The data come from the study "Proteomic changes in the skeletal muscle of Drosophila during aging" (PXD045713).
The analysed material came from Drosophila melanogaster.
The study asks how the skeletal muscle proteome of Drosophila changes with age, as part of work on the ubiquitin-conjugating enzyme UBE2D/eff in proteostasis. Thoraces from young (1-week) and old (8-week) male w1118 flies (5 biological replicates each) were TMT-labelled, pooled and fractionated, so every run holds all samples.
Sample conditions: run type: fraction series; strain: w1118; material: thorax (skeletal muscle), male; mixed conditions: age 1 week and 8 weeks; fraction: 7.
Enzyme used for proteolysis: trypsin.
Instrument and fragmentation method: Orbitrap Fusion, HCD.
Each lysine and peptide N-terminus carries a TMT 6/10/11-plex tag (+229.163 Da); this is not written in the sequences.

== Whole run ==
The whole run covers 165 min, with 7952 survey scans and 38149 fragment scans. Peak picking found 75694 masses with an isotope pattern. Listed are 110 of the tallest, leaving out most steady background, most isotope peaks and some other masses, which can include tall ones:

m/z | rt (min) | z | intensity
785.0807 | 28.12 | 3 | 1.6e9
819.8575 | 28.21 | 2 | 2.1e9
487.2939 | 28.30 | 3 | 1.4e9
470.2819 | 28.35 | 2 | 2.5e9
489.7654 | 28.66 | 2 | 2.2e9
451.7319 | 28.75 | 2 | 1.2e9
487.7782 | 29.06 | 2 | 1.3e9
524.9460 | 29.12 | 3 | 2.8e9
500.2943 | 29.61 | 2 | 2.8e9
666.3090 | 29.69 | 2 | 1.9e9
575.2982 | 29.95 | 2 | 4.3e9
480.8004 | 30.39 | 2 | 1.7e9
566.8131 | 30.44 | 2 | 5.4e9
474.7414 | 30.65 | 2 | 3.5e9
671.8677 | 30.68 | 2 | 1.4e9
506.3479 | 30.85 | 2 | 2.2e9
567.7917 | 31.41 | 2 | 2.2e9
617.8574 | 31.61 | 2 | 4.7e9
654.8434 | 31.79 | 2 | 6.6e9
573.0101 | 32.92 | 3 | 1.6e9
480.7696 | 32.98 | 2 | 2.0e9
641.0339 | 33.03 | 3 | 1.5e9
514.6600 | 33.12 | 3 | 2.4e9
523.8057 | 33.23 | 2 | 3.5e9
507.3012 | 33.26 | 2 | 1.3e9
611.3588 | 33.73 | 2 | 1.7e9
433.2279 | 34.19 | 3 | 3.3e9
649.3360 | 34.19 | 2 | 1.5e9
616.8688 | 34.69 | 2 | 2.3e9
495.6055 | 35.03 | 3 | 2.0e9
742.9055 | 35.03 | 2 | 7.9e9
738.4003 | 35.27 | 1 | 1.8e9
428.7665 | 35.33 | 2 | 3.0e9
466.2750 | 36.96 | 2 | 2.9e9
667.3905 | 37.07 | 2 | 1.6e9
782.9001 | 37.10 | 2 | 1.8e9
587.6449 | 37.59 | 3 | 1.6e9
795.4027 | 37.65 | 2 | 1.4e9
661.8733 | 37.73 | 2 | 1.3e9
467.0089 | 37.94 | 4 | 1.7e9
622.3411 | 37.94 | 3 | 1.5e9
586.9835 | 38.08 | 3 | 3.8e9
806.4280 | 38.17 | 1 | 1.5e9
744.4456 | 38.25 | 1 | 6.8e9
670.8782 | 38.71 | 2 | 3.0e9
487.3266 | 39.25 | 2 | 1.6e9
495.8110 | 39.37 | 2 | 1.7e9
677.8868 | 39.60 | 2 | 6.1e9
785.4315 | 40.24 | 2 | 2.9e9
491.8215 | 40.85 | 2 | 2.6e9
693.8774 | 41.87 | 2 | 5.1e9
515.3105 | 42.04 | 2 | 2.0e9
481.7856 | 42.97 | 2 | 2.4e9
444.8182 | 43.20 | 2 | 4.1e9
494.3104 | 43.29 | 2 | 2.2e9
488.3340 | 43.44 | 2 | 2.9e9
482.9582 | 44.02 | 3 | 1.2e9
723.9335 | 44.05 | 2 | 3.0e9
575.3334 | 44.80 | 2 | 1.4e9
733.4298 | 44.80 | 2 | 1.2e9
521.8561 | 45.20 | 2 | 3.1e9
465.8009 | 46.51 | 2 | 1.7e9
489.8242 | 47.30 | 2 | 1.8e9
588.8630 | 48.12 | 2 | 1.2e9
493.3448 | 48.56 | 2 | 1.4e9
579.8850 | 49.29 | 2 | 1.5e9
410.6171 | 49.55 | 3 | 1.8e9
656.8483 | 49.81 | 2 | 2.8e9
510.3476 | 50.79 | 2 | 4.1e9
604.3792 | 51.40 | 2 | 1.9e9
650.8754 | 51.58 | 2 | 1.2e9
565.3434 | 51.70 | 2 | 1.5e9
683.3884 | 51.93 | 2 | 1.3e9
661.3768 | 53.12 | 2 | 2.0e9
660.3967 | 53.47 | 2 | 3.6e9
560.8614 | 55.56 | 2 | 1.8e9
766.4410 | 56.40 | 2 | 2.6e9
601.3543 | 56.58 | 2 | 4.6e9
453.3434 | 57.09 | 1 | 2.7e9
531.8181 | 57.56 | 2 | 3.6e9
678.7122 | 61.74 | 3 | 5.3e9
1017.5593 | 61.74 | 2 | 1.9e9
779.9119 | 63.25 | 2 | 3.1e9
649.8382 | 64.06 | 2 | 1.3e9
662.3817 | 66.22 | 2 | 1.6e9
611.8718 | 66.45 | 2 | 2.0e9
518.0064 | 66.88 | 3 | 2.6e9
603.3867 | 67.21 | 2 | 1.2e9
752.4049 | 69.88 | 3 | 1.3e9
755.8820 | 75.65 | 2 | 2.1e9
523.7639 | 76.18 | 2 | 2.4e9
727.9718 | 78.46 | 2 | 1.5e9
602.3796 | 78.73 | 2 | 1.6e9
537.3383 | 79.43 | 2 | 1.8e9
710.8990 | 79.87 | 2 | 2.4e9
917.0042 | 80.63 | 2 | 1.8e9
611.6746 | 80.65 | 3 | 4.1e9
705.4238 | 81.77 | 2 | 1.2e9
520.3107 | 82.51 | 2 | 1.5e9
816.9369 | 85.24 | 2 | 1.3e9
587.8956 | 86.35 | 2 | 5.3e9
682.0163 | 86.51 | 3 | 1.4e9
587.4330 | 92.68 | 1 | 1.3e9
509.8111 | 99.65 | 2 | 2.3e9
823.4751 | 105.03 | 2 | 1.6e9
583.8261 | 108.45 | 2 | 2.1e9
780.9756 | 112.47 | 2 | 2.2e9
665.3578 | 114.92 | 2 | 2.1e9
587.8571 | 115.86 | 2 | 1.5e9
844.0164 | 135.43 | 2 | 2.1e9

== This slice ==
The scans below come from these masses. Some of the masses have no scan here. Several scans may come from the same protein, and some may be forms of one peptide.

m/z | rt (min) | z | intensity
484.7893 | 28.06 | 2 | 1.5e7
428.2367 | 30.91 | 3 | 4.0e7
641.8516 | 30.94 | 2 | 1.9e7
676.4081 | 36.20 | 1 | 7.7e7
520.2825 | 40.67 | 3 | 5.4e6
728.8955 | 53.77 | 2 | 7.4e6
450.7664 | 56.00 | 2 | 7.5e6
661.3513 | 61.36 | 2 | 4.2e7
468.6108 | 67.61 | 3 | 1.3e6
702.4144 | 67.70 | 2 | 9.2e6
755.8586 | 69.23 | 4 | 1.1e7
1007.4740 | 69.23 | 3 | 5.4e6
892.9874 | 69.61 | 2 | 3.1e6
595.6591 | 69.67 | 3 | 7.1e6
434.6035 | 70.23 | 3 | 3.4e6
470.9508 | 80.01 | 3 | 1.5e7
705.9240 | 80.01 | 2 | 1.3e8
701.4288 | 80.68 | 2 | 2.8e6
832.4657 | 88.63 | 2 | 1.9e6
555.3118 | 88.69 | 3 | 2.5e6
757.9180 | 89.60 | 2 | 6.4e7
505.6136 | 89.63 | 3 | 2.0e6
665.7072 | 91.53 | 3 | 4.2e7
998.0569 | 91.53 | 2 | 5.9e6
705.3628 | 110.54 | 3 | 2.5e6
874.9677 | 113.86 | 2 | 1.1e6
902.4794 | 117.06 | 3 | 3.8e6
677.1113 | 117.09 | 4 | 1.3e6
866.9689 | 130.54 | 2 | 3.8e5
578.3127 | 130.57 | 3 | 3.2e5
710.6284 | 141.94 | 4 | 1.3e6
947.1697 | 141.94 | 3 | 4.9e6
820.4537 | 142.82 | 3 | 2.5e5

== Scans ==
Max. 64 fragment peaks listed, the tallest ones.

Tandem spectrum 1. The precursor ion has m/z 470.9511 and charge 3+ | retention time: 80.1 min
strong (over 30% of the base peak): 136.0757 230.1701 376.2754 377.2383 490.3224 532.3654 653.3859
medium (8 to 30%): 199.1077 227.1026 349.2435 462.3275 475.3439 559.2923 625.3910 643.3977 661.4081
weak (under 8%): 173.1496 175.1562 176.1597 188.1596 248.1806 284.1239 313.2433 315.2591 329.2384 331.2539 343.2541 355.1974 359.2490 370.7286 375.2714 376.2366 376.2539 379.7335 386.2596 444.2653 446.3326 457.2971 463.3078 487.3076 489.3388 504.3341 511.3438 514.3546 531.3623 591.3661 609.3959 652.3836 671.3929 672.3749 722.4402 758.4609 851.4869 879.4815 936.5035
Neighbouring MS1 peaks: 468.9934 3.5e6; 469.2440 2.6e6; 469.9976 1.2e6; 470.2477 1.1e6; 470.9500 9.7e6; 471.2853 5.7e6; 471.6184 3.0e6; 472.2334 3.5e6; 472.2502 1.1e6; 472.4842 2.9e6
Identified fragments:
* 376.2754 = y1 +K
* 475.3439 = y2 +V
* 532.3654 = y3 +G
* 661.4081 = y4 +E
* 758.4609 = y5 +P
* 379.7335 = y5(2+)
* 377.2383 = b1 +F
* 490.3224 = b2 +L
* 653.3859 = b3 +Y
* 879.4815 = b5 +PE
* 936.5035 = b6 +G
* 359.2490 = y1-17
* 514.3546 = y3-18
* 643.3977 = y4-18
* 370.7286 = y5-18(2+)
* 349.2435 = a1
* 462.3275 = a2
* 625.3910 = a3
* 851.4869 = a5
* 199.1077 = int(PE-28)
* 227.1026 = int(PE)
* 284.1239 = int(PEG)
* 136.0757 = imm Y
* 230.1701 = intact tag
Assignment: FLYPEGVK (confident)

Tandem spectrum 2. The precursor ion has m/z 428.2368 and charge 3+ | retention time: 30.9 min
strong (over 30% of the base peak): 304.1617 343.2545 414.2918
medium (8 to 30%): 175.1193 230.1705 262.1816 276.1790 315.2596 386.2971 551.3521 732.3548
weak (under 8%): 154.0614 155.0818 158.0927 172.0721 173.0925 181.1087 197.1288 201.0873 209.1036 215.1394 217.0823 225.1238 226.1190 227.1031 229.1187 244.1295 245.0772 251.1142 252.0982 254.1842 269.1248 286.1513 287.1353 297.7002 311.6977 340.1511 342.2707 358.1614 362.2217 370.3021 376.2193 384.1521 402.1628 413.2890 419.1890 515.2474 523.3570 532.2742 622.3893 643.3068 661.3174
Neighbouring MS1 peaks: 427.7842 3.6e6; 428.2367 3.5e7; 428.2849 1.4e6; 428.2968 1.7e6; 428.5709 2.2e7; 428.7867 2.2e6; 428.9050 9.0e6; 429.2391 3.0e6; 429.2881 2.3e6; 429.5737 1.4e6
Identified fragments:
* 175.1193 = y1 +R
* 304.1617 = y2 +E
* 419.1890 = y3 +D
* 532.2742 = y4 +L
* 661.3174 = y5 +E
* 732.3548 = y6 +A
* 343.2545 = b1 +L
* 414.2918 = b2 +A
* 551.3521 = b3 +H
* 276.1790 = b3(2+)
* 622.3893 = b4 +A
* 311.6977 = b4(2+)
* 376.2193 = b5(2+) +E
* 158.0927 = y1-17
* 286.1513 = y2-18
* 287.1353 = y2-17
* 402.1628 = y3-17
* 515.2474 = y4-17
* 643.3068 = y5-18
* 315.2596 = a1
* 386.2971 = a2
* 523.3570 = a3
* 173.0925 = int(AE-28)
* 181.1087 = int(AH-28)
* 201.0873 = int(AE)
* 209.1036 = int(AH)
* 217.0823 = int(DE-28)
* 229.1187 = int(LD)
* 245.0772 = int(DE)
* 340.1511 = int(ELD-18)
* 358.1614 = int(ELD)
* 230.1705 = intact tag
Assignment: LAHAELDER (confident)

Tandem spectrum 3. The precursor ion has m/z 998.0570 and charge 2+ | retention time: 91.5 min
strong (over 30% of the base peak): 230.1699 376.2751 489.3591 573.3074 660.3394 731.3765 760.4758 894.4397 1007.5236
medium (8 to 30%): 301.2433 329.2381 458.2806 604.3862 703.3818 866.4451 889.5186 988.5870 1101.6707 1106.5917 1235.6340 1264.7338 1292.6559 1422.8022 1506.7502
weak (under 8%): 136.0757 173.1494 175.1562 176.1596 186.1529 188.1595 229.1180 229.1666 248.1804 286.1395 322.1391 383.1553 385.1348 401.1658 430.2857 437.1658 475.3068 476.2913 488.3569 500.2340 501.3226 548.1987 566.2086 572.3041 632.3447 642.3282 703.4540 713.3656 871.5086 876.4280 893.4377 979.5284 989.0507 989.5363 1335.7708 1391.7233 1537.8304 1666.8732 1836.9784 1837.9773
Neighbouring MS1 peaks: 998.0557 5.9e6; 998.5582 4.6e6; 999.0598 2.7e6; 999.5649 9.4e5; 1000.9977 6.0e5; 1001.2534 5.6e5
Identified fragments:
* 376.2751 = y1 +K
* 489.3591 = y2 +I
* 604.3862 = y3 +D
* 703.4540 = y4 +V
* 760.4758 = y5 +G
* 889.5186 = y6 +E
* 988.5870 = y7 +V
* 1101.6707 = y8 +I
* 1264.7338 = y9 +Y
* 1335.7708 = y10 +A
* 1422.8022 = y11 +S
* 1537.8304 = y12 +D
* 1666.8732 = y13 +E
* 329.2381 = b1 +V
* 458.2806 = b2 +E
* 573.3074 = b3 +D
* 660.3394 = b4 +S
* 731.3765 = b5 +A
* 894.4397 = b6 +Y
* 1007.5236 = b7 +I
* 1106.5917 = b8 +V
* 1235.6340 = b9 +E
* 1292.6559 = b10 +G
* 1391.7233 = b11 +V
* 1506.7502 = b12 +D
* 871.5086 = y6-18
* 642.3282 = b4-18
* 713.3656 = b5-18
* 876.4280 = b6-18
* 301.2433 = a1
* 430.2857 = a2
* 632.3447 = a4
* 703.3818 = a5
* 866.4451 = a6
* 979.5284 = a7
* 989.0507 = p-18(2+)
* 989.5363 = p-17(2+)
* 229.1180 = int(VE)
* 286.1395 = int(VEG)
* 322.1391 = int(SAY)
* 401.1658 = int(EGVD)
* 437.1658 = int(DSAY)
* 136.0757 = imm Y
* 230.1699 = intact tag
Assignment: VEDSAYIVEGVDIK (confident)

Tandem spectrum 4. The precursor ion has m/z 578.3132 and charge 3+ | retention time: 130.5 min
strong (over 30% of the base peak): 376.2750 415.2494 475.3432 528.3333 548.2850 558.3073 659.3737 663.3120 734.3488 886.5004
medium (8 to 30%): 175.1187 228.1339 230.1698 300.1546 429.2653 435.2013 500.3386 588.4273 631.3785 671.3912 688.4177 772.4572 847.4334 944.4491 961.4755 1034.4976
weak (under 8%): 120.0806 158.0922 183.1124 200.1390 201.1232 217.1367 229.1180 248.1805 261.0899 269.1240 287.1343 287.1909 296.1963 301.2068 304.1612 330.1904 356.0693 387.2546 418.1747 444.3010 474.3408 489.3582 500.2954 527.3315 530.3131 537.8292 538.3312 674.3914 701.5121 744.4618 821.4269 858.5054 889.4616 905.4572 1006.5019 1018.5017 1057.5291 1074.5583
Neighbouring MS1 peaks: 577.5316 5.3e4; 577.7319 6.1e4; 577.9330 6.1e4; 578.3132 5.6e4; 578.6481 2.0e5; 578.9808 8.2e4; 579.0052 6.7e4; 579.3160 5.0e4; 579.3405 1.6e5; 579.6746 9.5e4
Identified fragments:
* 175.1187 = y1 +R
* 304.1612 = y2 +E
* 435.2013 = y3 +M
* 548.2850 = y4 +L
* 663.3120 = y5 +D
* 734.3488 = y6 +A
* 847.4334 = y7 +L
* 961.4755 = y8 +N
* 1074.5583 = y9 +L
* 287.1909 = b1 +G
* 415.2494 = b2 +Q
* 528.3333 = b3 +L
* 659.3737 = b4 +M
* 772.4572 = b5 +L
* 886.5004 = b6 +N
* 158.0922 = y1-17
* 287.1343 = y2-17
* 418.1747 = y3-17
* 944.4491 = y8-17
* 1057.5291 = y9-17
* 387.2546 = a2
* 500.3386 = a3
* 631.3785 = a4
* 744.4618 = a5
* 858.5054 = a6
* 200.1390 = int(LN-28)
* 201.1232 = int(DL-28)
* 228.1339 = int(LN)
* 229.1180 = int(DL)
* 261.0899 = int(ME)
* 300.1546 = int(LAD)
* 230.1698 = intact tag
Assignment: GQLMLNLADLMER (confident)

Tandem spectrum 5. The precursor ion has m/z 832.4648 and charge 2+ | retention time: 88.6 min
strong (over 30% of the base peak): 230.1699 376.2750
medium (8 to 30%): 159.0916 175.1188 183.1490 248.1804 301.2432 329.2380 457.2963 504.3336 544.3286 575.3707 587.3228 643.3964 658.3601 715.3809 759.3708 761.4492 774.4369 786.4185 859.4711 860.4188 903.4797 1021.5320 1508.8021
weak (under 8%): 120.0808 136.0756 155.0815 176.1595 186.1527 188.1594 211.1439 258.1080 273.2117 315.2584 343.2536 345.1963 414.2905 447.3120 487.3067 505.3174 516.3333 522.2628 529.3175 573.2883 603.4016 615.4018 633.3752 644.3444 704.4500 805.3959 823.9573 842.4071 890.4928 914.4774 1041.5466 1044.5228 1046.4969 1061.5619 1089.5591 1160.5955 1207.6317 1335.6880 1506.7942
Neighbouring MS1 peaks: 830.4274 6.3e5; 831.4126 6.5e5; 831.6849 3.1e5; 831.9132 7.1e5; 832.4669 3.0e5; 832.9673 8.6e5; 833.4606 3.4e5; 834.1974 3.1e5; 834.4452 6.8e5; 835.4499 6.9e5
Identified fragments:
* 376.2750 = y1 +K
* 504.3336 = y2 +Q
* 575.3707 = y3 +A
* 761.4492 = y4 +W
* 890.4928 = y5 +E
* 1021.5320 = y6 +M
* 1207.6317 = y8 +SV
* 1335.6880 = y9 +Q
* 329.2380 = b1 +V
* 457.2963 = b2 +Q
* 544.3286 = b3 +S
* 643.3964 = b4 +V
* 774.4369 = b5 +M
* 903.4797 = b6 +E
* 1089.5591 = b7 +W
* 1160.5955 = b8 +A
* 487.3067 = y2-17
* 301.2432 = a1
* 516.3333 = a3
* 615.4018 = a4
* 1061.5619 = a7
* 823.9573 = p-17(2+)
* 159.0916 = imm W
* 230.1699 = intact tag
Assignment: VQSVMEWAQK (confident)

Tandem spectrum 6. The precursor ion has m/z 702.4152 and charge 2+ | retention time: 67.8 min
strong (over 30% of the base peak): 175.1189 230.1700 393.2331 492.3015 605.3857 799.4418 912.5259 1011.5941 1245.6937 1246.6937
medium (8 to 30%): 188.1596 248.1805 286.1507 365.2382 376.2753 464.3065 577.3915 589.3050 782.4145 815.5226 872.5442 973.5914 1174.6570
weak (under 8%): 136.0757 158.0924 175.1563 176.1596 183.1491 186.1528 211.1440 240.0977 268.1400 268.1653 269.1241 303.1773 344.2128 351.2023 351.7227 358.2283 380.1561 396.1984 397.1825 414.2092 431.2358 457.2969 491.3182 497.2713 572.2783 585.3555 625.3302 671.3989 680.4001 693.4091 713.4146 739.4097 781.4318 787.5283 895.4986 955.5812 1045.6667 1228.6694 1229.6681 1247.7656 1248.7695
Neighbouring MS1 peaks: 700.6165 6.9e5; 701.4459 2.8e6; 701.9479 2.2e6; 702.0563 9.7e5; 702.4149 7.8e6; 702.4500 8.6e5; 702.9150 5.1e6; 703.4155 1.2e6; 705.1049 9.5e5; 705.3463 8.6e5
Identified fragments:
* 175.1189 = y1 +R
* 303.1773 = y2 +Q
* 431.2358 = y3 +Q
* 589.3050 = y5 +GT
* 799.4418 = y7 +PL
* 912.5259 = y8 +L
* 1011.5941 = y9 +V
* 393.2331 = b1 +Y
* 492.3015 = b2 +V
* 605.3857 = b3 +L
* 815.5226 = b5 +PL
* 872.5442 = b6 +G
* 973.5914 = b7 +T
* 158.0924 = y1-17
* 286.1507 = y2-17
* 414.2092 = y3-17
* 572.2783 = y5-17
* 781.4318 = y7-18
* 782.4145 = y7-17
* 895.4986 = y8-17
* 955.5812 = b7-18
* 365.2382 = a1
* 464.3065 = a2
* 577.3915 = a3
* 787.5283 = a5
* 693.4091 = p-18(2+)
* 183.1491 = int(LP-28)
* 211.1440 = int(LP)
* 268.1653 = int(PLG)
* 497.2713 = int(PLGTQ)
* 625.3302 = int(PLGTQQ)
* 136.0757 = imm Y
* 230.1700 = intact tag
Assignment: YVLPLGTQQR (confident)

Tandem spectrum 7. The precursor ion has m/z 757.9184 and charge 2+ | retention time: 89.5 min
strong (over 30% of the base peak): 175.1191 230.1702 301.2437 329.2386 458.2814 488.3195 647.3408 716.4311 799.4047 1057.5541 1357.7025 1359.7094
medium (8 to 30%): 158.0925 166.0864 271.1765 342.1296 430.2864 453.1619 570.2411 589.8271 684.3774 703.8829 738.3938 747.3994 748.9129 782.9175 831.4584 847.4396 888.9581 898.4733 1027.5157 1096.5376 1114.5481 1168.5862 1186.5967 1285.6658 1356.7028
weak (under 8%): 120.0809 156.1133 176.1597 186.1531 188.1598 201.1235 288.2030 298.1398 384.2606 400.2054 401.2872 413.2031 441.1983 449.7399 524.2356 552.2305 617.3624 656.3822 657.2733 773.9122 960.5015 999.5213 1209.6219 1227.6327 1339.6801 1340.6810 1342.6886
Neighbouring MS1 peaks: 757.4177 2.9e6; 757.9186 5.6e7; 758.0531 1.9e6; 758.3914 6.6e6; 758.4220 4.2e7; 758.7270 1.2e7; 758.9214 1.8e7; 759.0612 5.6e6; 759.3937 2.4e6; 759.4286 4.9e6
Identified fragments:
* 175.1191 = y1 +R
* 288.2030 = y2 +L
* 401.2872 = y3 +L
* 488.3195 = y4 +S
* 617.3624 = y5 +E
* 716.4311 = y6 +V
* 831.4584 = y7 +D
* 960.5015 = y8 +E
* 1057.5541 = y9 +P
* 1186.5967 = y10 +E
* 329.2386 = b1 +V
* 458.2814 = b2 +E
* 684.3774 = b4 +PE
* 799.4047 = b5 +D
* 898.4733 = b6 +V
* 1027.5157 = b7 +E
* 1114.5481 = b8 +S
* 1227.6327 = b9 +L
* 158.0925 = y1-17
* 271.1765 = y2-17
* 384.2606 = y3-17
* 1168.5862 = y10-18
* 1096.5376 = b8-18
* 1209.6219 = b9-18
* 301.2437 = a1
* 430.2864 = a2
* 656.3822 = a4
* 999.5213 = a7
* 748.9129 = p-18(2+)
* 201.1235 = int(SL)
* 342.1296 = int(PED)
* 441.1983 = int(PEDV)
* 570.2411 = int(PEDVE)
* 657.2733 = int(PEDVES)
* 230.1702 = intact tag
Assignment: VEPEDVESLLR (confident)

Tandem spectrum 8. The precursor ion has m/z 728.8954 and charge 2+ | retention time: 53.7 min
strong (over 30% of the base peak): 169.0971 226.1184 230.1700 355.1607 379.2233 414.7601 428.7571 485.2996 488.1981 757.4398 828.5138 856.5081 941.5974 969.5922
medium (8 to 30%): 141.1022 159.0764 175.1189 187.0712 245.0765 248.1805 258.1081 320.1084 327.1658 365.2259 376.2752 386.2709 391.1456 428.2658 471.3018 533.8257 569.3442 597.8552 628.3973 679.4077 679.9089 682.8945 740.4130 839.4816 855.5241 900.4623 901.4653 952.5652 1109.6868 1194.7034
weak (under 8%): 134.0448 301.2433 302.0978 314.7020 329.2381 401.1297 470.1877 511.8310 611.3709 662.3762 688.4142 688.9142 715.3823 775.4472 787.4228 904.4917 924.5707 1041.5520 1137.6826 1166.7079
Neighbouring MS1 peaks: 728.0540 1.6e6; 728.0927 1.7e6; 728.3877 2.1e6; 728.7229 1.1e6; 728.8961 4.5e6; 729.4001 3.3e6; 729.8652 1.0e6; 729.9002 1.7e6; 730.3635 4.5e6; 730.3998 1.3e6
Identified fragments:
* 134.0448 = y1 +D
* 320.1084 = y3 +GE
* 391.1456 = y4 +A
* 488.1981 = y5 +P
* 386.2709 = b1 +R
* 628.3973 = b3 +LE
* 757.4398 = b4 +E
* 856.5081 = b5 +V
* 428.7571 = b5(2+)
* 969.5922 = b6 +I
* 485.2996 = b6(2+)
* 533.8257 = b7(2+) +P
* 1137.6826 = b8 +A
* 569.3442 = b8(2+)
* 1194.7034 = b9 +G
* 597.8552 = b9(2+)
* 662.3762 = b10(2+) +E
* 245.0765 = y2-18
* 302.0978 = y3-18
* 470.1877 = y5-18
* 611.3709 = b3-17
* 740.4130 = b4-17
* 839.4816 = b5-17
* 952.5652 = b6-17
* 828.5138 = a5
* 941.5974 = a6
* 1109.6868 = a8
* 1166.7079 = a9
* 141.1022 = int(PA-28)
* 159.0764 = int(GE-28)
* 169.0971 = int(PA)
* 187.0712 = int(GE)
* 226.1184 = int(PAG)
* 258.1081 = int(AGE)
* 355.1607 = int(PAGE)
* 230.1700 = intact tag
Assignment: RLEEVIPAGED (confident)

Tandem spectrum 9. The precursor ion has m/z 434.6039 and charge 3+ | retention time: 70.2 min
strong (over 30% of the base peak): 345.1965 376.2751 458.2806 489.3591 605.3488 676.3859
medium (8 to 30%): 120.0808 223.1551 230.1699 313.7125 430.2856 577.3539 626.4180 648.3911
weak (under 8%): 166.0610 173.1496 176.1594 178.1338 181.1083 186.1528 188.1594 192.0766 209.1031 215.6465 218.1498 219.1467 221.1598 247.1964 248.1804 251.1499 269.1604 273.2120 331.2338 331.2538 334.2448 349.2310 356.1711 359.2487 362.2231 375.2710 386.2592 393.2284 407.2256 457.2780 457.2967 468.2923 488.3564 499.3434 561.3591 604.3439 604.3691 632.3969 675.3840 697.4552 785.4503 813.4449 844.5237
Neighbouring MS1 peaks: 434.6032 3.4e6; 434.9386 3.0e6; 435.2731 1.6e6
Identified fragments:
* 376.2751 = y1 +K
* 489.3591 = y2 +L
* 626.4180 = y3 +H
* 313.7125 = y3(2+)
* 697.4552 = y4 +A
* 349.2310 = y4(2+)
* 844.5237 = y5 +F
* 345.1965 = b1 +D
* 458.2806 = b2 +I
* 605.3488 = b3 +F
* 676.3859 = b4 +A
* 813.4449 = b5 +H
* 407.2256 = b5(2+)
* 359.2487 = y1-17
* 430.2856 = a2
* 577.3539 = a3
* 648.3911 = a4
* 785.4503 = a5
* 181.1083 = int(AH-28)
* 209.1031 = int(AH)
* 223.1551 = int(HL-28)
* 251.1499 = int(HL)
* 356.1711 = int(FAH)
* 120.0808 = imm F
* 230.1699 = intact tag
Assignment: DIFAHLK (confident)

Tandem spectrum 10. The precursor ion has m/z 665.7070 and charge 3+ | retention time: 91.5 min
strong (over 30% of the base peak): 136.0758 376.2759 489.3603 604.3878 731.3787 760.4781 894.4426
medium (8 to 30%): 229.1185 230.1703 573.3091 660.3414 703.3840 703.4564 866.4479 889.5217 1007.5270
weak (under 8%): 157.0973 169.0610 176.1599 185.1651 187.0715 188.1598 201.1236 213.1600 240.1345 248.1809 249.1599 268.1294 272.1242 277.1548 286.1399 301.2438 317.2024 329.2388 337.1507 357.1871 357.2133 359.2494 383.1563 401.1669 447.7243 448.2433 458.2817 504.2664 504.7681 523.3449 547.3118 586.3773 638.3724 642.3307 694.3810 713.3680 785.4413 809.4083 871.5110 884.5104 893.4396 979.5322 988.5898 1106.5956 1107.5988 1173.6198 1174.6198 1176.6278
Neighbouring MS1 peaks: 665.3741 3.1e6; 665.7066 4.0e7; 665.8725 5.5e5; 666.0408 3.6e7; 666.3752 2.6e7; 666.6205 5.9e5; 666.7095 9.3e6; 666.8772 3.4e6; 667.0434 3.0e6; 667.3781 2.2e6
Same neutral mass as scan 3, in a different charge state and at about the same time. Recurring here: that scan's b8, y1, y2, y3, y4, y5, y6 and y7.
Identified fragments:
* 376.2759 = y1 +K
* 489.3603 = y2 +I
* 604.3878 = y3 +D
* 703.4564 = y4 +V
* 760.4781 = y5 +G
* 889.5217 = y6 +E
* 988.5898 = y7 +V
* 329.2388 = b1 +V
* 458.2817 = b2 +E
* 573.3091 = b3 +D
* 660.3414 = b4 +S
* 731.3787 = b5 +A
* 894.4426 = b6 +Y
* 1007.5270 = b7 +I
* 1106.5956 = b8 +V
* 359.2494 = y1-17
* 586.3773 = y3-18
* 871.5110 = y6-18
* 642.3307 = b4-18
* 713.3680 = b5-18
* 301.2438 = a1
* 703.3840 = a5
* 866.4479 = a6
* 979.5322 = a7
* 157.0973 = int(GV)
* 169.0610 = int(EG-18)
* 185.1651 = int(IV-28)
* 187.0715 = int(EG)
* 201.1236 = int(VE-28)
* 213.1600 = int(IV)
* 229.1185 = int(VE)
* 249.1599 = int(YI-28)
* 268.1294 = int(VEG-18)
* 272.1242 = int(GVD)
* 277.1548 = int(YI)
* 286.1399 = int(VEG)
* 401.1669 = int(EGVD)
* 136.0758 = imm Y
* 230.1703 = intact tag
* 1107.5988 = b8 iso1
Assignment: VEDSAYIVEGVDIK (confident)
Probable second peptide in the scan: SMVFDFK [z=2] - b2 448.2433, y2 523.3449, b3 547.3118, y3 638.3724, b4 694.3810, y4 785.4413, b5 809.4083, y5 884.5104

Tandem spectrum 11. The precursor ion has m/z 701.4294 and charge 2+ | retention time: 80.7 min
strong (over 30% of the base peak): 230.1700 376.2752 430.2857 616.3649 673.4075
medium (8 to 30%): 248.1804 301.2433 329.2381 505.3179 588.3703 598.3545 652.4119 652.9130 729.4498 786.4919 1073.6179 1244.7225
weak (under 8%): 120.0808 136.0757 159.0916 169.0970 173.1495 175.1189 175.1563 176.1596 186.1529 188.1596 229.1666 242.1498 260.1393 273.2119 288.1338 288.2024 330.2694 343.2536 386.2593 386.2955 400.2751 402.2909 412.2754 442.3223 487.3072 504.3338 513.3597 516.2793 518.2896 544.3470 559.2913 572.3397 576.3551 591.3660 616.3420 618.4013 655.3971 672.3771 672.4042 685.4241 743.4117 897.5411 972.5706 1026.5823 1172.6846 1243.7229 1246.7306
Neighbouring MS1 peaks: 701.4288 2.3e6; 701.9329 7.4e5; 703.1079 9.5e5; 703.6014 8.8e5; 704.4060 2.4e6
Identified fragments:
* 376.2752 = y1 +K
* 505.3179 = y2 +E
* 576.3551 = y3 +A
* 673.4075 = y4 +P
* 786.4919 = y5 +L
* 972.5706 = y6 +W
* 1073.6179 = y7 +T
* 329.2381 = b1 +V
* 430.2857 = b2 +T
* 616.3649 = b3 +W
* 729.4498 = b4 +L
* 897.5411 = b6 +PA
* 1026.5823 = b7 +E
* 487.3072 = y2-18
* 655.3971 = y4-18
* 412.2754 = b2-18
* 598.3545 = b3-18
* 301.2433 = a1
* 402.2909 = a2
* 588.3703 = a3
* 169.0970 = int(PA)
* 260.1393 = int(TW-28)
* 288.1338 = int(TW)
* 159.0916 = imm W
* 230.1700 = intact tag
Assignment: VTWLPAEK (confident)

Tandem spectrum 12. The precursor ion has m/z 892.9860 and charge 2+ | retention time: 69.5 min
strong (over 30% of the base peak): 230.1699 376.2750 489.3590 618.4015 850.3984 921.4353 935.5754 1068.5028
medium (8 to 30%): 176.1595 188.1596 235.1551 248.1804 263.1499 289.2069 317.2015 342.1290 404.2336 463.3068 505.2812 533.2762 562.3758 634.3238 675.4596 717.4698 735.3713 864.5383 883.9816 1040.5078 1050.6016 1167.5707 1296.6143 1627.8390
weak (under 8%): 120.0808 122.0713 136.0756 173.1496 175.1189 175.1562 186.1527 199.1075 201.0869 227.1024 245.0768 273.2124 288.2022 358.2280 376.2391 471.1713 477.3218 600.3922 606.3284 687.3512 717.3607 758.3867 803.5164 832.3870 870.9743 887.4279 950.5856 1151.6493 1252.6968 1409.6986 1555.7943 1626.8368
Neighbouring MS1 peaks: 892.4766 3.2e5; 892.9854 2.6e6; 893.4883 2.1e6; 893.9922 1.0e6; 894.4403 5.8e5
Identified fragments:
* 376.2750 = y1 +K
* 489.3590 = y2 +I
* 618.4015 = y3 +E
* 717.4698 = y4 +V
* 864.5383 = y5 +F
* 935.5754 = y6 +A
* 1050.6016 = y7 +D
* 1151.6493 = y8 +T
* 1252.6968 = y9 +T
* 317.2015 = b1 +S
* 404.2336 = b2 +S
* 533.2762 = b3 +E
* 634.3238 = b4 +T
* 735.3713 = b5 +T
* 850.3984 = b6 +D
* 921.4353 = b7 +A
* 1068.5028 = b8 +F
* 1167.5707 = b9 +V
* 1296.6143 = b10 +E
* 1409.6986 = b11 +I
* 600.3922 = y3-18
* 717.3607 = b5-18
* 832.3870 = b6-18
* 289.2069 = a1
* 376.2391 = a2
* 505.2812 = a3
* 606.3284 = a4
* 1040.5078 = a8
* 883.9816 = p-18(2+)
* 120.0808 = imm F
* 230.1699 = intact tag
Assignment: SSETTDAFVEIK (confident)

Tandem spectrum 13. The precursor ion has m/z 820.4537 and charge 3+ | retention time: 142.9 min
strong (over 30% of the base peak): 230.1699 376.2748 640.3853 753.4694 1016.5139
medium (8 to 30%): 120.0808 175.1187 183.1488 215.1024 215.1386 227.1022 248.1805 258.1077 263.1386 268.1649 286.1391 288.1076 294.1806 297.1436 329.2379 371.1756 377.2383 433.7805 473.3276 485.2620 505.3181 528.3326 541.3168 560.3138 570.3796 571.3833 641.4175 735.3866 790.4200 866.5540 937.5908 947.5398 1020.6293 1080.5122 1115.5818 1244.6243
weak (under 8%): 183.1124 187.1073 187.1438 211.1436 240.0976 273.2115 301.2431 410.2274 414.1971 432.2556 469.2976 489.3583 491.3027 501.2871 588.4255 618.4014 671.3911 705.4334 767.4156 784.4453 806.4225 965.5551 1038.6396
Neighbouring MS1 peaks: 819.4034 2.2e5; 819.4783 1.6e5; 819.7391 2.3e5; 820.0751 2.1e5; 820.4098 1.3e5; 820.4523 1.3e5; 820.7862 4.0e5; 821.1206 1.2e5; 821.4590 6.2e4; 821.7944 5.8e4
Identified fragments:
* 175.1187 = y1 +R
* 432.2556 = y4 +VTG
* 560.3138 = y5 +Q
* 1080.5122 = y9
* 329.2379 = b1 +V
* 541.3168 = b3 +PD
* 640.3853 = b4 +V
* 753.4694 = b5 +L
* 866.5540 = b6 +L
* 937.5908 = b7 +A
* 1038.6396 = b8 +T
* 790.4200 = y7-64
* 1016.5139 = y9-64
* 1115.5818 = y10-64
* 1244.6243 = y11-64
* 1020.6293 = b8-18
* 301.2431 = a1
* 120.0808 = imm F
* 230.1699 = intact tag
Assignment: VPDVLLATLEVPEFM[Oxidation]QVTGR (confident)

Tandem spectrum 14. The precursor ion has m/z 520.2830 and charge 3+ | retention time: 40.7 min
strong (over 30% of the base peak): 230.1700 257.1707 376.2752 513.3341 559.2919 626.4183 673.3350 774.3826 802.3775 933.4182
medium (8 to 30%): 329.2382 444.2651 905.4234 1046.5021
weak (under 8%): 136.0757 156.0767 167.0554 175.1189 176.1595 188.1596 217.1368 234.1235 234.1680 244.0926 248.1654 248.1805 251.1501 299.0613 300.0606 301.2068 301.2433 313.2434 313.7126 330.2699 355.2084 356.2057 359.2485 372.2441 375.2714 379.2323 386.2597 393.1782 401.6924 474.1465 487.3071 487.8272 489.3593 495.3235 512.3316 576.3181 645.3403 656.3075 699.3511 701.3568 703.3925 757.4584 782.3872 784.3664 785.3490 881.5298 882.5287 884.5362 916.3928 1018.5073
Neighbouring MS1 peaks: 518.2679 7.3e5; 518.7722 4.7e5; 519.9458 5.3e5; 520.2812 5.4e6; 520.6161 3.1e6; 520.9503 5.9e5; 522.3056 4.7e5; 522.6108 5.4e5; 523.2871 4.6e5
Identified fragments:
* 376.2752 = y1 +K
* 513.3341 = y2 +H
* 257.1707 = y2(2+)
* 626.4183 = y3 +L
* 313.7126 = y3(2+)
* 757.4584 = y4 +M
* 379.2323 = y4(2+)
* 329.2382 = b1 +V
* 444.2651 = b2 +D
* 559.2919 = b3 +D
* 673.3350 = b4 +N
* 802.3775 = b5 +E
* 933.4182 = b6 +M
* 1046.5021 = b7 +L
* 359.2485 = y1-17
* 495.3235 = y2-18
* 656.3075 = b4-17
* 784.3664 = b5-18
* 785.3490 = b5-17
* 916.3928 = b6-17
* 301.2433 = a1
* 645.3403 = a4
* 774.3826 = a5
* 905.4234 = a6
* 1018.5073 = a7
* 244.0926 = int(NE)
* 251.1501 = int(LH)
* 474.1465 = int(DDNE)
* 230.1700 = intact tag
Assignment: VDDNEMLHK (confident)

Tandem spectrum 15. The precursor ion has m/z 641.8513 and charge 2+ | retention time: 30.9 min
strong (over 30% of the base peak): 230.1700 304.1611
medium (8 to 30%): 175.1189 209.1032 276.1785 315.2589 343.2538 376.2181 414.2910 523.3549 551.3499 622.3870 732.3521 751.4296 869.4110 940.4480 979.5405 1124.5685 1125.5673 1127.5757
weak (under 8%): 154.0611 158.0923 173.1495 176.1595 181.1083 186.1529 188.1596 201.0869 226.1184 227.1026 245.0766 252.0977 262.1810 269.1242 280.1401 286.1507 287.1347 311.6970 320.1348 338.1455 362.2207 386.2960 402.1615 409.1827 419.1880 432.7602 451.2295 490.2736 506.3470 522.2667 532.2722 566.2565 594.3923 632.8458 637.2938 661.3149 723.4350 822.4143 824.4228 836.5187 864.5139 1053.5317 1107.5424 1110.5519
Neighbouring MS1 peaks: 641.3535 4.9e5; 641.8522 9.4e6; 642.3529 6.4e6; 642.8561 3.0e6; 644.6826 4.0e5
The same neutral mass as scan 2, in a different charge state and at about the same time. The peaks in common include scan 2's b4(2+), b5(2+), y1, y2, y3, y4, y5 and y6.
Identified fragments:
* 175.1189 = y1 +R
* 304.1611 = y2 +E
* 419.1880 = y3 +D
* 532.2722 = y4 +L
* 661.3149 = y5 +E
* 732.3521 = y6 +A
* 869.4110 = y7 +H
* 940.4480 = y8 +A
* 343.2538 = b1 +L
* 414.2910 = b2 +A
* 551.3499 = b3 +H
* 622.3870 = b4 +A
* 311.6970 = b4(2+)
* 751.4296 = b5 +E
* 376.2181 = b5(2+)
* 864.5139 = b6 +L
* 432.7602 = b6(2+)
* 979.5405 = b7 +D
* 490.2736 = b7(2+)
* 158.0923 = y1-17
* 286.1507 = y2-18
* 287.1347 = y2-17
* 402.1615 = y3-17
* 315.2589 = a1
* 386.2960 = a2
* 523.3549 = a3
* 594.3923 = a4
* 723.4350 = a5
* 836.5187 = a6
* 632.8458 = p-18(2+)
* 181.1083 = int(AH-28)
* 201.0869 = int(AE)
* 209.1032 = int(AH)
* 245.0766 = int(DE)
* 280.1401 = int(AHA)
* 320.1348 = int(HAE-18)
* 338.1455 = int(HAE)
* 409.1827 = int(AHAE)
* 451.2295 = int(HAEL)
* 230.1700 = intact tag
Assignment: LAHAELDER (confident)

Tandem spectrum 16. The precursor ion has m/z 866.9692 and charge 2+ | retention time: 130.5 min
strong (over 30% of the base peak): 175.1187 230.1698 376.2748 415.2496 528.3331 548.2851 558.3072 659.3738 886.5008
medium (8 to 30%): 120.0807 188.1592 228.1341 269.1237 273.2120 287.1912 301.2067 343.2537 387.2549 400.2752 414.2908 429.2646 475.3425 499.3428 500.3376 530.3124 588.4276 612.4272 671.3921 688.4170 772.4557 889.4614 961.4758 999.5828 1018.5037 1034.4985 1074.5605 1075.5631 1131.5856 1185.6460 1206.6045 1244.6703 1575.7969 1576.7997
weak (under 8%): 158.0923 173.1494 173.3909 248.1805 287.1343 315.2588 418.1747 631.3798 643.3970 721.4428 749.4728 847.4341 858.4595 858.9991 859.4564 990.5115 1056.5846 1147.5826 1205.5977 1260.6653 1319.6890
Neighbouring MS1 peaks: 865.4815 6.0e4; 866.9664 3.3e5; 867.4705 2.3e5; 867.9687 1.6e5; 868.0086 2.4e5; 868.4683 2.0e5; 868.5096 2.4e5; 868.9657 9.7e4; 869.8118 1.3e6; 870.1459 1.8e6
The same neutral mass as scan 4, at another charge and at about the same time. Shared peaks include scan 4's b4, b5, b6, y1, y4, y7, y8 and y9.
Identified fragments:
* 175.1187 = y1 +R
* 548.2851 = y4 +LME
* 847.4341 = y7 +LAD
* 961.4758 = y8 +N
* 1074.5605 = y9 +L
* 1205.5977 = y10 +M
* 287.1912 = b1 +G
* 415.2496 = b2 +Q
* 528.3331 = b3 +L
* 659.3738 = b4 +M
* 772.4557 = b5 +L
* 886.5008 = b6 +N
* 999.5828 = b7 +L
* 1185.6460 = b9 +AD
* 158.0923 = y1-17
* 287.1343 = y2-17
* 418.1747 = y3-17
* 387.2549 = a2
* 500.3376 = a3
* 631.3798 = a4
* 858.4595 = p-17(2+)
* 228.1341 = int(LN)
* 230.1698 = intact tag
* 1075.5631 = y9 iso1
* 1206.6045 = y10 iso1
Assignment: GQLMLNLADLMER (confident)

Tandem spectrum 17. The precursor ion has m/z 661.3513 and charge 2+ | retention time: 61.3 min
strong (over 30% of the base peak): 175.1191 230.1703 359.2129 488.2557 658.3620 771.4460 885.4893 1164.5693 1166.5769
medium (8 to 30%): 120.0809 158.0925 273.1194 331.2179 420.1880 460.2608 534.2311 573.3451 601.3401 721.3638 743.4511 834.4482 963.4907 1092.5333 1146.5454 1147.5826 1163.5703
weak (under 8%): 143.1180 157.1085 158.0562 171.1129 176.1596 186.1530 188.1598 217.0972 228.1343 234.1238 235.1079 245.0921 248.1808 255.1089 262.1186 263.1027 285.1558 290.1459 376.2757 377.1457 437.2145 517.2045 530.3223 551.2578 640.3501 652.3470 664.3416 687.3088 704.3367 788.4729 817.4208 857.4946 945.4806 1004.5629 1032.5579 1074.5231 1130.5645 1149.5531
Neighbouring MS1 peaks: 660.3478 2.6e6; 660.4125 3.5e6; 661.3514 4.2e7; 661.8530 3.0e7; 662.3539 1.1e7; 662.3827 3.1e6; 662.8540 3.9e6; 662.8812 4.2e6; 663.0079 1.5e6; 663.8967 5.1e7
Identified fragments:
* 175.1191 = y1 +R
* 290.1459 = y2 +D
* 437.2145 = y3 +F
* 551.2578 = y4 +N
* 664.3416 = y5 +L
* 721.3638 = y6 +G
* 834.4482 = y7 +I
* 963.4907 = y8 +E
* 359.2129 = b1 +E
* 488.2557 = b2 +E
* 601.3401 = b3 +I
* 658.3620 = b4 +G
* 771.4460 = b5 +L
* 885.4893 = b6 +N
* 1032.5579 = b7 +F
* 1147.5826 = b8 +D
* 157.1085 = y1-18
* 158.0925 = y1-17
* 273.1194 = y2-17
* 420.1880 = y3-17
* 534.2311 = y4-17
* 704.3367 = y6-17
* 817.4208 = y7-17
* 945.4806 = y8-18
* 640.3501 = b4-18
* 1130.5645 = b8-17
* 331.2179 = a1
* 460.2608 = a2
* 573.3451 = a3
* 743.4511 = a5
* 857.4946 = a6
* 1004.5629 = a7
* 652.3470 = p-18(2+)
* 143.1180 = int(IG-28)
* 171.1129 = int(IG)
* 228.1343 = int(LN)
* 234.1238 = int(NF-28)
* 235.1079 = int(FD-28)
* 262.1186 = int(NF)
* 263.1027 = int(FD)
* 285.1558 = int(GLN)
* 377.1457 = int(NFD)
* 120.0809 = imm F
* 230.1703 = intact tag
Assignment: EEIGLNFDR (confident)

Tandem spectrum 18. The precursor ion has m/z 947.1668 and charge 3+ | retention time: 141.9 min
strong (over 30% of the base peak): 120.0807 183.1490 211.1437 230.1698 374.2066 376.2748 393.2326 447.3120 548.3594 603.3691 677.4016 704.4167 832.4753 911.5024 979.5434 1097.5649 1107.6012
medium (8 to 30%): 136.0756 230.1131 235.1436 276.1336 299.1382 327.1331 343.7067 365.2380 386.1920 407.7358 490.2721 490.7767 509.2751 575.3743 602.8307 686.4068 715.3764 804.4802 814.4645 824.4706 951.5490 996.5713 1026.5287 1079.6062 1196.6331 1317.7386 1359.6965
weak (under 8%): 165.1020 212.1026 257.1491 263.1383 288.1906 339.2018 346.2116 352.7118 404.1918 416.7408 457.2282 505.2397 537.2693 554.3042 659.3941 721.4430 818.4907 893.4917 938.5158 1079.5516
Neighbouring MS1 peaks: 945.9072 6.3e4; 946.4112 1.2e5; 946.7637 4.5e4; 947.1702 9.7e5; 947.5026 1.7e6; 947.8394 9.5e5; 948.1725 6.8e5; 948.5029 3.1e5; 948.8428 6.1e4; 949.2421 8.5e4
Identified fragments:
* 376.2748 = y1 +K
* 447.3120 = y2 +A
* 548.3594 = y3 +T
* 677.4016 = y4 +E
* 339.2018 = y4(2+)
* 824.4706 = y5 +F
* 911.5024 = y6 +S
* 1026.5287 = y7 +D
* 1097.5649 = y8 +A
* 1196.6331 = y9 +V
* 1359.6965 = y10 +Y
* 393.2326 = b1 +Y
* 603.3691 = b3 +PI
* 704.4167 = b4 +T
* 832.4753 = b5 +Q
* 979.5434 = b6 +F
* 1107.6012 = b7 +Q
* 1317.7386 = b9 +PL
* 659.3941 = y4-18
* 893.4917 = y6-18
* 1079.5516 = y8-18
* 686.4068 = b4-18
* 814.4645 = b5-18
* 365.2380 = a1
* 575.3743 = a3
* 804.4802 = a5
* 951.5490 = a6
* 1079.6062 = a7
* 183.1490 = int(PI-28)
* 211.1437 = int(PI)
* 212.1026 = int(TQ-18)
* 230.1131 = int(TQ)
* 235.1436 = int(YV-28)
* 263.1383 = int(YV)
* 276.1336 = int(QF)
* 299.1382 = int(YY-28)
* 327.1331 = int(YY)
* 374.2066 = int(PLY)
* 404.1918 = int(QFQ)
* 505.2397 = int(TQFQ)
* 537.2693 = int(PLYY)
* 715.3764 = int(PITQFQ)
* 120.0807 = imm F
* 136.0756 = imm Y
* 230.1698 = intact tag
Assignment: YPITQFQPLYYVADSFETAK (confident)

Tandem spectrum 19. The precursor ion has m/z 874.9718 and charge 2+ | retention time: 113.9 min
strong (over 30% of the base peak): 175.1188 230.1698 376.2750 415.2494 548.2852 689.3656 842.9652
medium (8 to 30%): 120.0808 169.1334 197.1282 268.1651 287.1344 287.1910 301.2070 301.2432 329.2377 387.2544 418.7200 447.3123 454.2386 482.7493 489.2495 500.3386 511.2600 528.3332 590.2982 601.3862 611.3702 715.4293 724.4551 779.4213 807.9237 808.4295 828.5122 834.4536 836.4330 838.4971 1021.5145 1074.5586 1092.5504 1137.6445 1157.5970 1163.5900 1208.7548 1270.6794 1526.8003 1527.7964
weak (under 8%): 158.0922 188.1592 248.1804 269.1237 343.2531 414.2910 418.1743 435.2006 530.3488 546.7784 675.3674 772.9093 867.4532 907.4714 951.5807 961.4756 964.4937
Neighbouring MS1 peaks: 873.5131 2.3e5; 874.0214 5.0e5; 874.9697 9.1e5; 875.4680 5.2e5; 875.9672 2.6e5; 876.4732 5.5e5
Compared with scan 16, the neutral mass is about 16.01 Da heavier. Recurring here: scan 16's b1, b2, b3, y1, y4, y8 and y9. Moved by the same mass: scan 16's b4 to 675.3674.
Identified fragments:
* 175.1188 = y1 +R
* 435.2006 = y3 +ME
* 548.2852 = y4 +L
* 961.4756 = y8
* 1074.5586 = y9 +L
* 287.1910 = b1 +G
* 415.2494 = b2 +Q
* 528.3332 = b3 +L
* 675.3674 = b4 +M[Oxidation]
* 158.0922 = y1-17
* 287.1344 = y2-17
* 418.1743 = y3-17
* 1157.5970 = y10-64
* 1270.6794 = y11-64
* 611.3702 = b4-64
* 724.4551 = b5-64
* 838.4971 = b6-64
* 951.5807 = b7-64
* 1137.6445 = b9-64
* 387.2544 = a2
* 500.3386 = a3
* 842.9652 = p-64(2+)
* 230.1698 = intact tag
Assignment: GQLM[Oxidation]LNLADLMER (fairly confident)

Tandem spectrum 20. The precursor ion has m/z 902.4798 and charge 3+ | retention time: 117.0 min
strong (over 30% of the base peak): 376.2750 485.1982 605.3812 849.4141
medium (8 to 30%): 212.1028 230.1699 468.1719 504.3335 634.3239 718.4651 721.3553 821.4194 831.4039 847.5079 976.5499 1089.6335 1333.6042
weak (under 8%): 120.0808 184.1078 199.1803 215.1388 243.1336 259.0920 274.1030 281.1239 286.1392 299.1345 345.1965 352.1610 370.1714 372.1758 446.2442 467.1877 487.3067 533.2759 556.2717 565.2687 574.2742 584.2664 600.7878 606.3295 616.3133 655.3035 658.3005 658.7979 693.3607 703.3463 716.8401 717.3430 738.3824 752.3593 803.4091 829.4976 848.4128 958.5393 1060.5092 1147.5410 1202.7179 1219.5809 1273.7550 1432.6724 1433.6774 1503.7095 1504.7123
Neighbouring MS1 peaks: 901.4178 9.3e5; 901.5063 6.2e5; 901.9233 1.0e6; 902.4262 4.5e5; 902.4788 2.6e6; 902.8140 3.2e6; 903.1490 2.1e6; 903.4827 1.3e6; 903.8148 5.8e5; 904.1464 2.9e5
Identified fragments:
* 376.2750 = y1 +K
* 504.3335 = y2 +Q
* 605.3812 = y3 +T
* 718.4651 = y4 +L
* 847.5079 = y5 +E
* 976.5499 = y6 +E
* 1089.6335 = y7 +I
* 1202.7179 = y8 +L
* 1273.7550 = y9 +A
* 345.1965 = b1 +D
* 446.2442 = b2 +T
* 533.2759 = b3 +S
* 634.3239 = b4 +T
* 721.3553 = b5 +S
* 849.4141 = b6 +Q
* 1060.5092 = b8 +PN
* 1147.5410 = b9 +S
* 1333.6042 = b11 +AD
* 1432.6724 = b12 +V
* 1503.7095 = b13 +A
* 487.3067 = y2-17
* 829.4976 = y5-18
* 958.5393 = y6-18
* 616.3133 = b4-18
* 703.3463 = b5-18
* 831.4039 = b6-18
* 606.3295 = a4
* 693.3607 = a5
* 821.4194 = a6
* 184.1078 = int(PN-28)
* 212.1028 = int(PN)
* 215.1388 = int(LT)
* 243.1336 = int(IE)
* 259.0920 = int(EE)
* 274.1030 = int(SAD)
* 281.1239 = int(PNS-18)
* 286.1392 = int(ADV)
* 299.1345 = int(PNS)
* 370.1714 = int(PNSA)
* 372.1758 = int(IEE)
* 485.1982 = int(PNSAD)
* 584.2664 = int(PNSADV)
* 230.1699 = intact tag
* 1433.6774 = b12 iso1
* 1504.7123 = b13 iso1
Assignment: DTSTSQPNSADVALIEELTQK (confident)

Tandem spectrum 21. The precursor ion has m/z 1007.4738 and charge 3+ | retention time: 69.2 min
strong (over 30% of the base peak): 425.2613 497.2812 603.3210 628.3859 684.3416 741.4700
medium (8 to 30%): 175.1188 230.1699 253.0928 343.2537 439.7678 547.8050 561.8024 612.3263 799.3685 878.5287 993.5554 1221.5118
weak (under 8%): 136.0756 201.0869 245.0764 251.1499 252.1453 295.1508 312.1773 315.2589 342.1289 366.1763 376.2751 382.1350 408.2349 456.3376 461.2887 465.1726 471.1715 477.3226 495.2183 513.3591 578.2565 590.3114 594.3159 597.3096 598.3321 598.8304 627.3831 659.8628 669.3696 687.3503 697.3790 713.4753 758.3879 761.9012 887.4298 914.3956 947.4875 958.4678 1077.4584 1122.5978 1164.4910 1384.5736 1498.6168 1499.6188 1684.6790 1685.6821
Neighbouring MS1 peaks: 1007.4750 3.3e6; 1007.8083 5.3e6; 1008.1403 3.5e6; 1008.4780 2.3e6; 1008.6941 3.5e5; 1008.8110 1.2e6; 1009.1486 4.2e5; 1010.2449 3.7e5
Identified fragments:
* 175.1188 = y1 +R
* 312.1773 = y2 +H
* 425.2613 = y3 +I
* 597.3096 = y5 +GD
* 684.3416 = y6 +S
* 799.3685 = y7 +D
* 914.3956 = y8 +D
* 1077.4584 = y9 +Y
* 1164.4910 = y10 +S
* 1221.5118 = y11 +G
* 1384.5736 = y12 +Y
* 1498.6168 = y13 +N
* 1684.6790 = y15 +GE
* 343.2537 = b1 +L
* 456.3376 = b2 +L
* 513.3591 = b3 +G
* 628.3859 = b4 +D
* 741.4700 = b5 +I
* 878.5287 = b6 +H
* 439.7678 = b6(2+)
* 993.5554 = b7 +D
* 497.2812 = b7(2+)
* 1122.5978 = b8 +E
* 561.8024 = b8(2+)
* 612.3263 = b9(2+) +T
* 697.3790 = b11(2+) +LG
* 761.9012 = b12(2+) +E
* 295.1508 = y2-17
* 408.2349 = y3-17
* 603.3210 = b9-18(2+)
* 659.8628 = b10-18(2+)
* 315.2589 = a1
* 713.4753 = a5
* 245.0764 = int(DE)
* 251.1499 = int(IH)
* 253.0928 = int(HD)
* 366.1763 = int(DIH)
* 382.1350 = int(HDE)
* 495.2183 = int(IHDE)
* 136.0756 = imm Y
* 230.1699 = intact tag
* 1499.6188 = y13 iso1
* 1685.6821 = y15 iso1
Assignment: LLGDIHDETLGENYGSYDDSGDIHR (confident)

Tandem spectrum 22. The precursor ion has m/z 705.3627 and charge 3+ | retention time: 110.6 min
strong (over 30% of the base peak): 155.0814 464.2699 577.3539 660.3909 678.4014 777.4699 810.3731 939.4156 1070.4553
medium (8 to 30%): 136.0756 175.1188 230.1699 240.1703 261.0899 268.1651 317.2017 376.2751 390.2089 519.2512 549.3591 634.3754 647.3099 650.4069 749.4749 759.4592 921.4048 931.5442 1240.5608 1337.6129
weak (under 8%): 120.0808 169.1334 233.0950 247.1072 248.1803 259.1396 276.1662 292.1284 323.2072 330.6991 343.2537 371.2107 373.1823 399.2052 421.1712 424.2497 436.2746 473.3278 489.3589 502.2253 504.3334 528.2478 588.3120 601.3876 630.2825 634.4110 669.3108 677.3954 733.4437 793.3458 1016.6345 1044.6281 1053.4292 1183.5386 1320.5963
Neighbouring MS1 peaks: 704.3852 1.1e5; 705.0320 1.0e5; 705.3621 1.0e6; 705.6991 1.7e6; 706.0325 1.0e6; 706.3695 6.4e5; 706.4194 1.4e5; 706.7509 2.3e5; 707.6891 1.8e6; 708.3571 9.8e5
Identified fragments:
* 175.1188 = y1 +R
* 276.1662 = y2 +T
* 390.2089 = y3 +N
* 519.2512 = y4 +E
* 647.3099 = y5 +Q
* 810.3731 = y6 +Y
* 939.4156 = y7 +E
* 1070.4553 = y8 +M
* 1183.5386 = y9 +L
* 1240.5608 = y10 +G
* 1337.6129 = y11 +P
* 669.3108 = y11(2+)
* 317.2017 = b1 +S
* 464.2699 = b2 +F
* 577.3539 = b3 +L
* 678.4014 = b4 +T
* 777.4699 = b5 +V
* 931.5442 = b7 +PG
* 1044.6281 = b8 +L
* 259.1396 = y2-17
* 373.1823 = y3-17
* 502.2253 = y4-17
* 630.2825 = y5-17
* 793.3458 = y6-17
* 921.4048 = y7-18
* 1053.4292 = y8-17
* 1320.5963 = y11-17
* 660.3909 = b4-18
* 759.4592 = b5-18
* 436.2746 = a2
* 549.3591 = a3
* 650.4069 = a4
* 749.4749 = a5
* 1016.6345 = a8
* 155.0814 = int(PG)
* 233.0950 = int(ME-28)
* 261.0899 = int(ME)
* 268.1651 = int(PGL)
* 292.1284 = int(YQ)
* 399.2052 = int(PGLM)
* 421.1712 = int(EYQ)
* 528.2478 = int(PGLME)
* 120.0808 = imm F
* 136.0756 = imm Y
* 230.1699 = intact tag
Assignment: SFLTVPGLMEYQENTR (confident)

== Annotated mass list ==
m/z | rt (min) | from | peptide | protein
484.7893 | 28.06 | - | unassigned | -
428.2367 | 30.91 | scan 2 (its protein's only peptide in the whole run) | LAHAELDER | Syp (rests on one peptide)
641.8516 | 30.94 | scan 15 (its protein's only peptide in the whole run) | LAHAELDER | Syp (rests on one peptide)
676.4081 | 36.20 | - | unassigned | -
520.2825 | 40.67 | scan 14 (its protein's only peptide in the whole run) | VDDNEMLHK | Brat1 (rests on one peptide)
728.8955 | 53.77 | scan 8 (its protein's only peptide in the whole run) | RLEEVIPAGED | Bet3 (rests on one peptide)
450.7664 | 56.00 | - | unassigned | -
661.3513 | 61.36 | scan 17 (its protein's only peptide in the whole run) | EEIGLNFDR | CalpB (rests on one peptide)
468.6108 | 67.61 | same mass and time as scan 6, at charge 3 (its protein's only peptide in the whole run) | YVLPLGTQQR | Hsp26 (rests on one peptide)
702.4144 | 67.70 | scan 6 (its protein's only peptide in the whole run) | YVLPLGTQQR | Hsp26 (rests on one peptide)
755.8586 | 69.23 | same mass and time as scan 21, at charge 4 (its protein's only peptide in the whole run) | LLGDIHDETLGENYGSYDDSGDIHR | kcc (rests on one peptide)
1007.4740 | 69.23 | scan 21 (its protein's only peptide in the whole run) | LLGDIHDETLGENYGSYDDSGDIHR | kcc (rests on one peptide)
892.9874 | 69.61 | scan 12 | SSETTDAFVEIK | Uncharacterized protein, isoform C (Q8IMW9)
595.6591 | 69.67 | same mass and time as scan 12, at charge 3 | SSETTDAFVEIK | Uncharacterized protein, isoform C (Q8IMW9)
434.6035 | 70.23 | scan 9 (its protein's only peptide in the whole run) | DIFAHLK | alpha-Est8 (rests on one peptide)
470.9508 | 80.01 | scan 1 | FLYPEGVK | 10-formyltetrahydrofolate dehydrogenase (Q6NNU7)
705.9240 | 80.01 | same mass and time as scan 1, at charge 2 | FLYPEGVK | 10-formyltetrahydrofolate dehydrogenase (Q6NNU7)
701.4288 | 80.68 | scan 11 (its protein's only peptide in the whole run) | VTWLPAEK | AP-1-2beta (rests on one peptide)
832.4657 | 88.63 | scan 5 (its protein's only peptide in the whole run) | VQSVMEWAQK | Alp4 (rests on one peptide)
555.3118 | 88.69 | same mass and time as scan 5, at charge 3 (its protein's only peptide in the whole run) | VQSVMEWAQK | Alp4 (rests on one peptide)
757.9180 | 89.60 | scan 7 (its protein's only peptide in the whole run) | VEPEDVESLLR | Hykk (rests on one peptide)
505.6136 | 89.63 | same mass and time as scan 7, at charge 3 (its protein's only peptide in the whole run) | VEPEDVESLLR | Hykk (rests on one peptide)
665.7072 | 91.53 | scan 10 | VEDSAYIVEGVDIK | Hn
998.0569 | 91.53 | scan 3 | VEDSAYIVEGVDIK | Hn
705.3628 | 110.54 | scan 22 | SFLTVPGLMEYQENTR | Uncharacterized protein, isoform C (Q8IMW9)
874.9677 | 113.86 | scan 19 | GQLM[Oxidation]LNLADLMER | 10-formyltetrahydrofolate dehydrogenase (Q6NNU7)
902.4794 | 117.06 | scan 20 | DTSTSQPNSADVALIEELTQK | Uncharacterized protein, isoform C (Q8IMW9)
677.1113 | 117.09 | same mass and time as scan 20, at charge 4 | DTSTSQPNSADVALIEELTQK | Uncharacterized protein, isoform C (Q8IMW9)
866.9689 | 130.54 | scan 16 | GQLMLNLADLMER | 10-formyltetrahydrofolate dehydrogenase (Q6NNU7)
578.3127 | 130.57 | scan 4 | GQLMLNLADLMER | 10-formyltetrahydrofolate dehydrogenase (Q6NNU7)
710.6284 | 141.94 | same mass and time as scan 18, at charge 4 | YPITQFQPLYYVADSFETAK | Hn
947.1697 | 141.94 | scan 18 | YPITQFQPLYYVADSFETAK | Hn
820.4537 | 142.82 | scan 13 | VPDVLLATLEVPEFM[Oxidation]QVTGR | Uncharacterized protein, isoform C (Q8IMW9)

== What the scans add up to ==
- Scans 1, 4, 16 and 19: 2 peptides of 10-formyltetrahydrofolate dehydrogenase (CG8665, Q6NNU7). These scans cover residues 172-179 and 496-508 of its 913 residues.
- Scans 3, 10 and 18: 2 peptides of Protein henna (Hn, P17276). These scans cover residues 14-27 and 376-395 of its 452 residues.
- Scans 12, 13, 20 and 22: 4 peptides of Uncharacterized protein, isoform C (Dmel\CG6454, Q8IMW9). These scans cover residues 21-32, 255-275, 450-465 and 1043-1062 of its 1569 residues.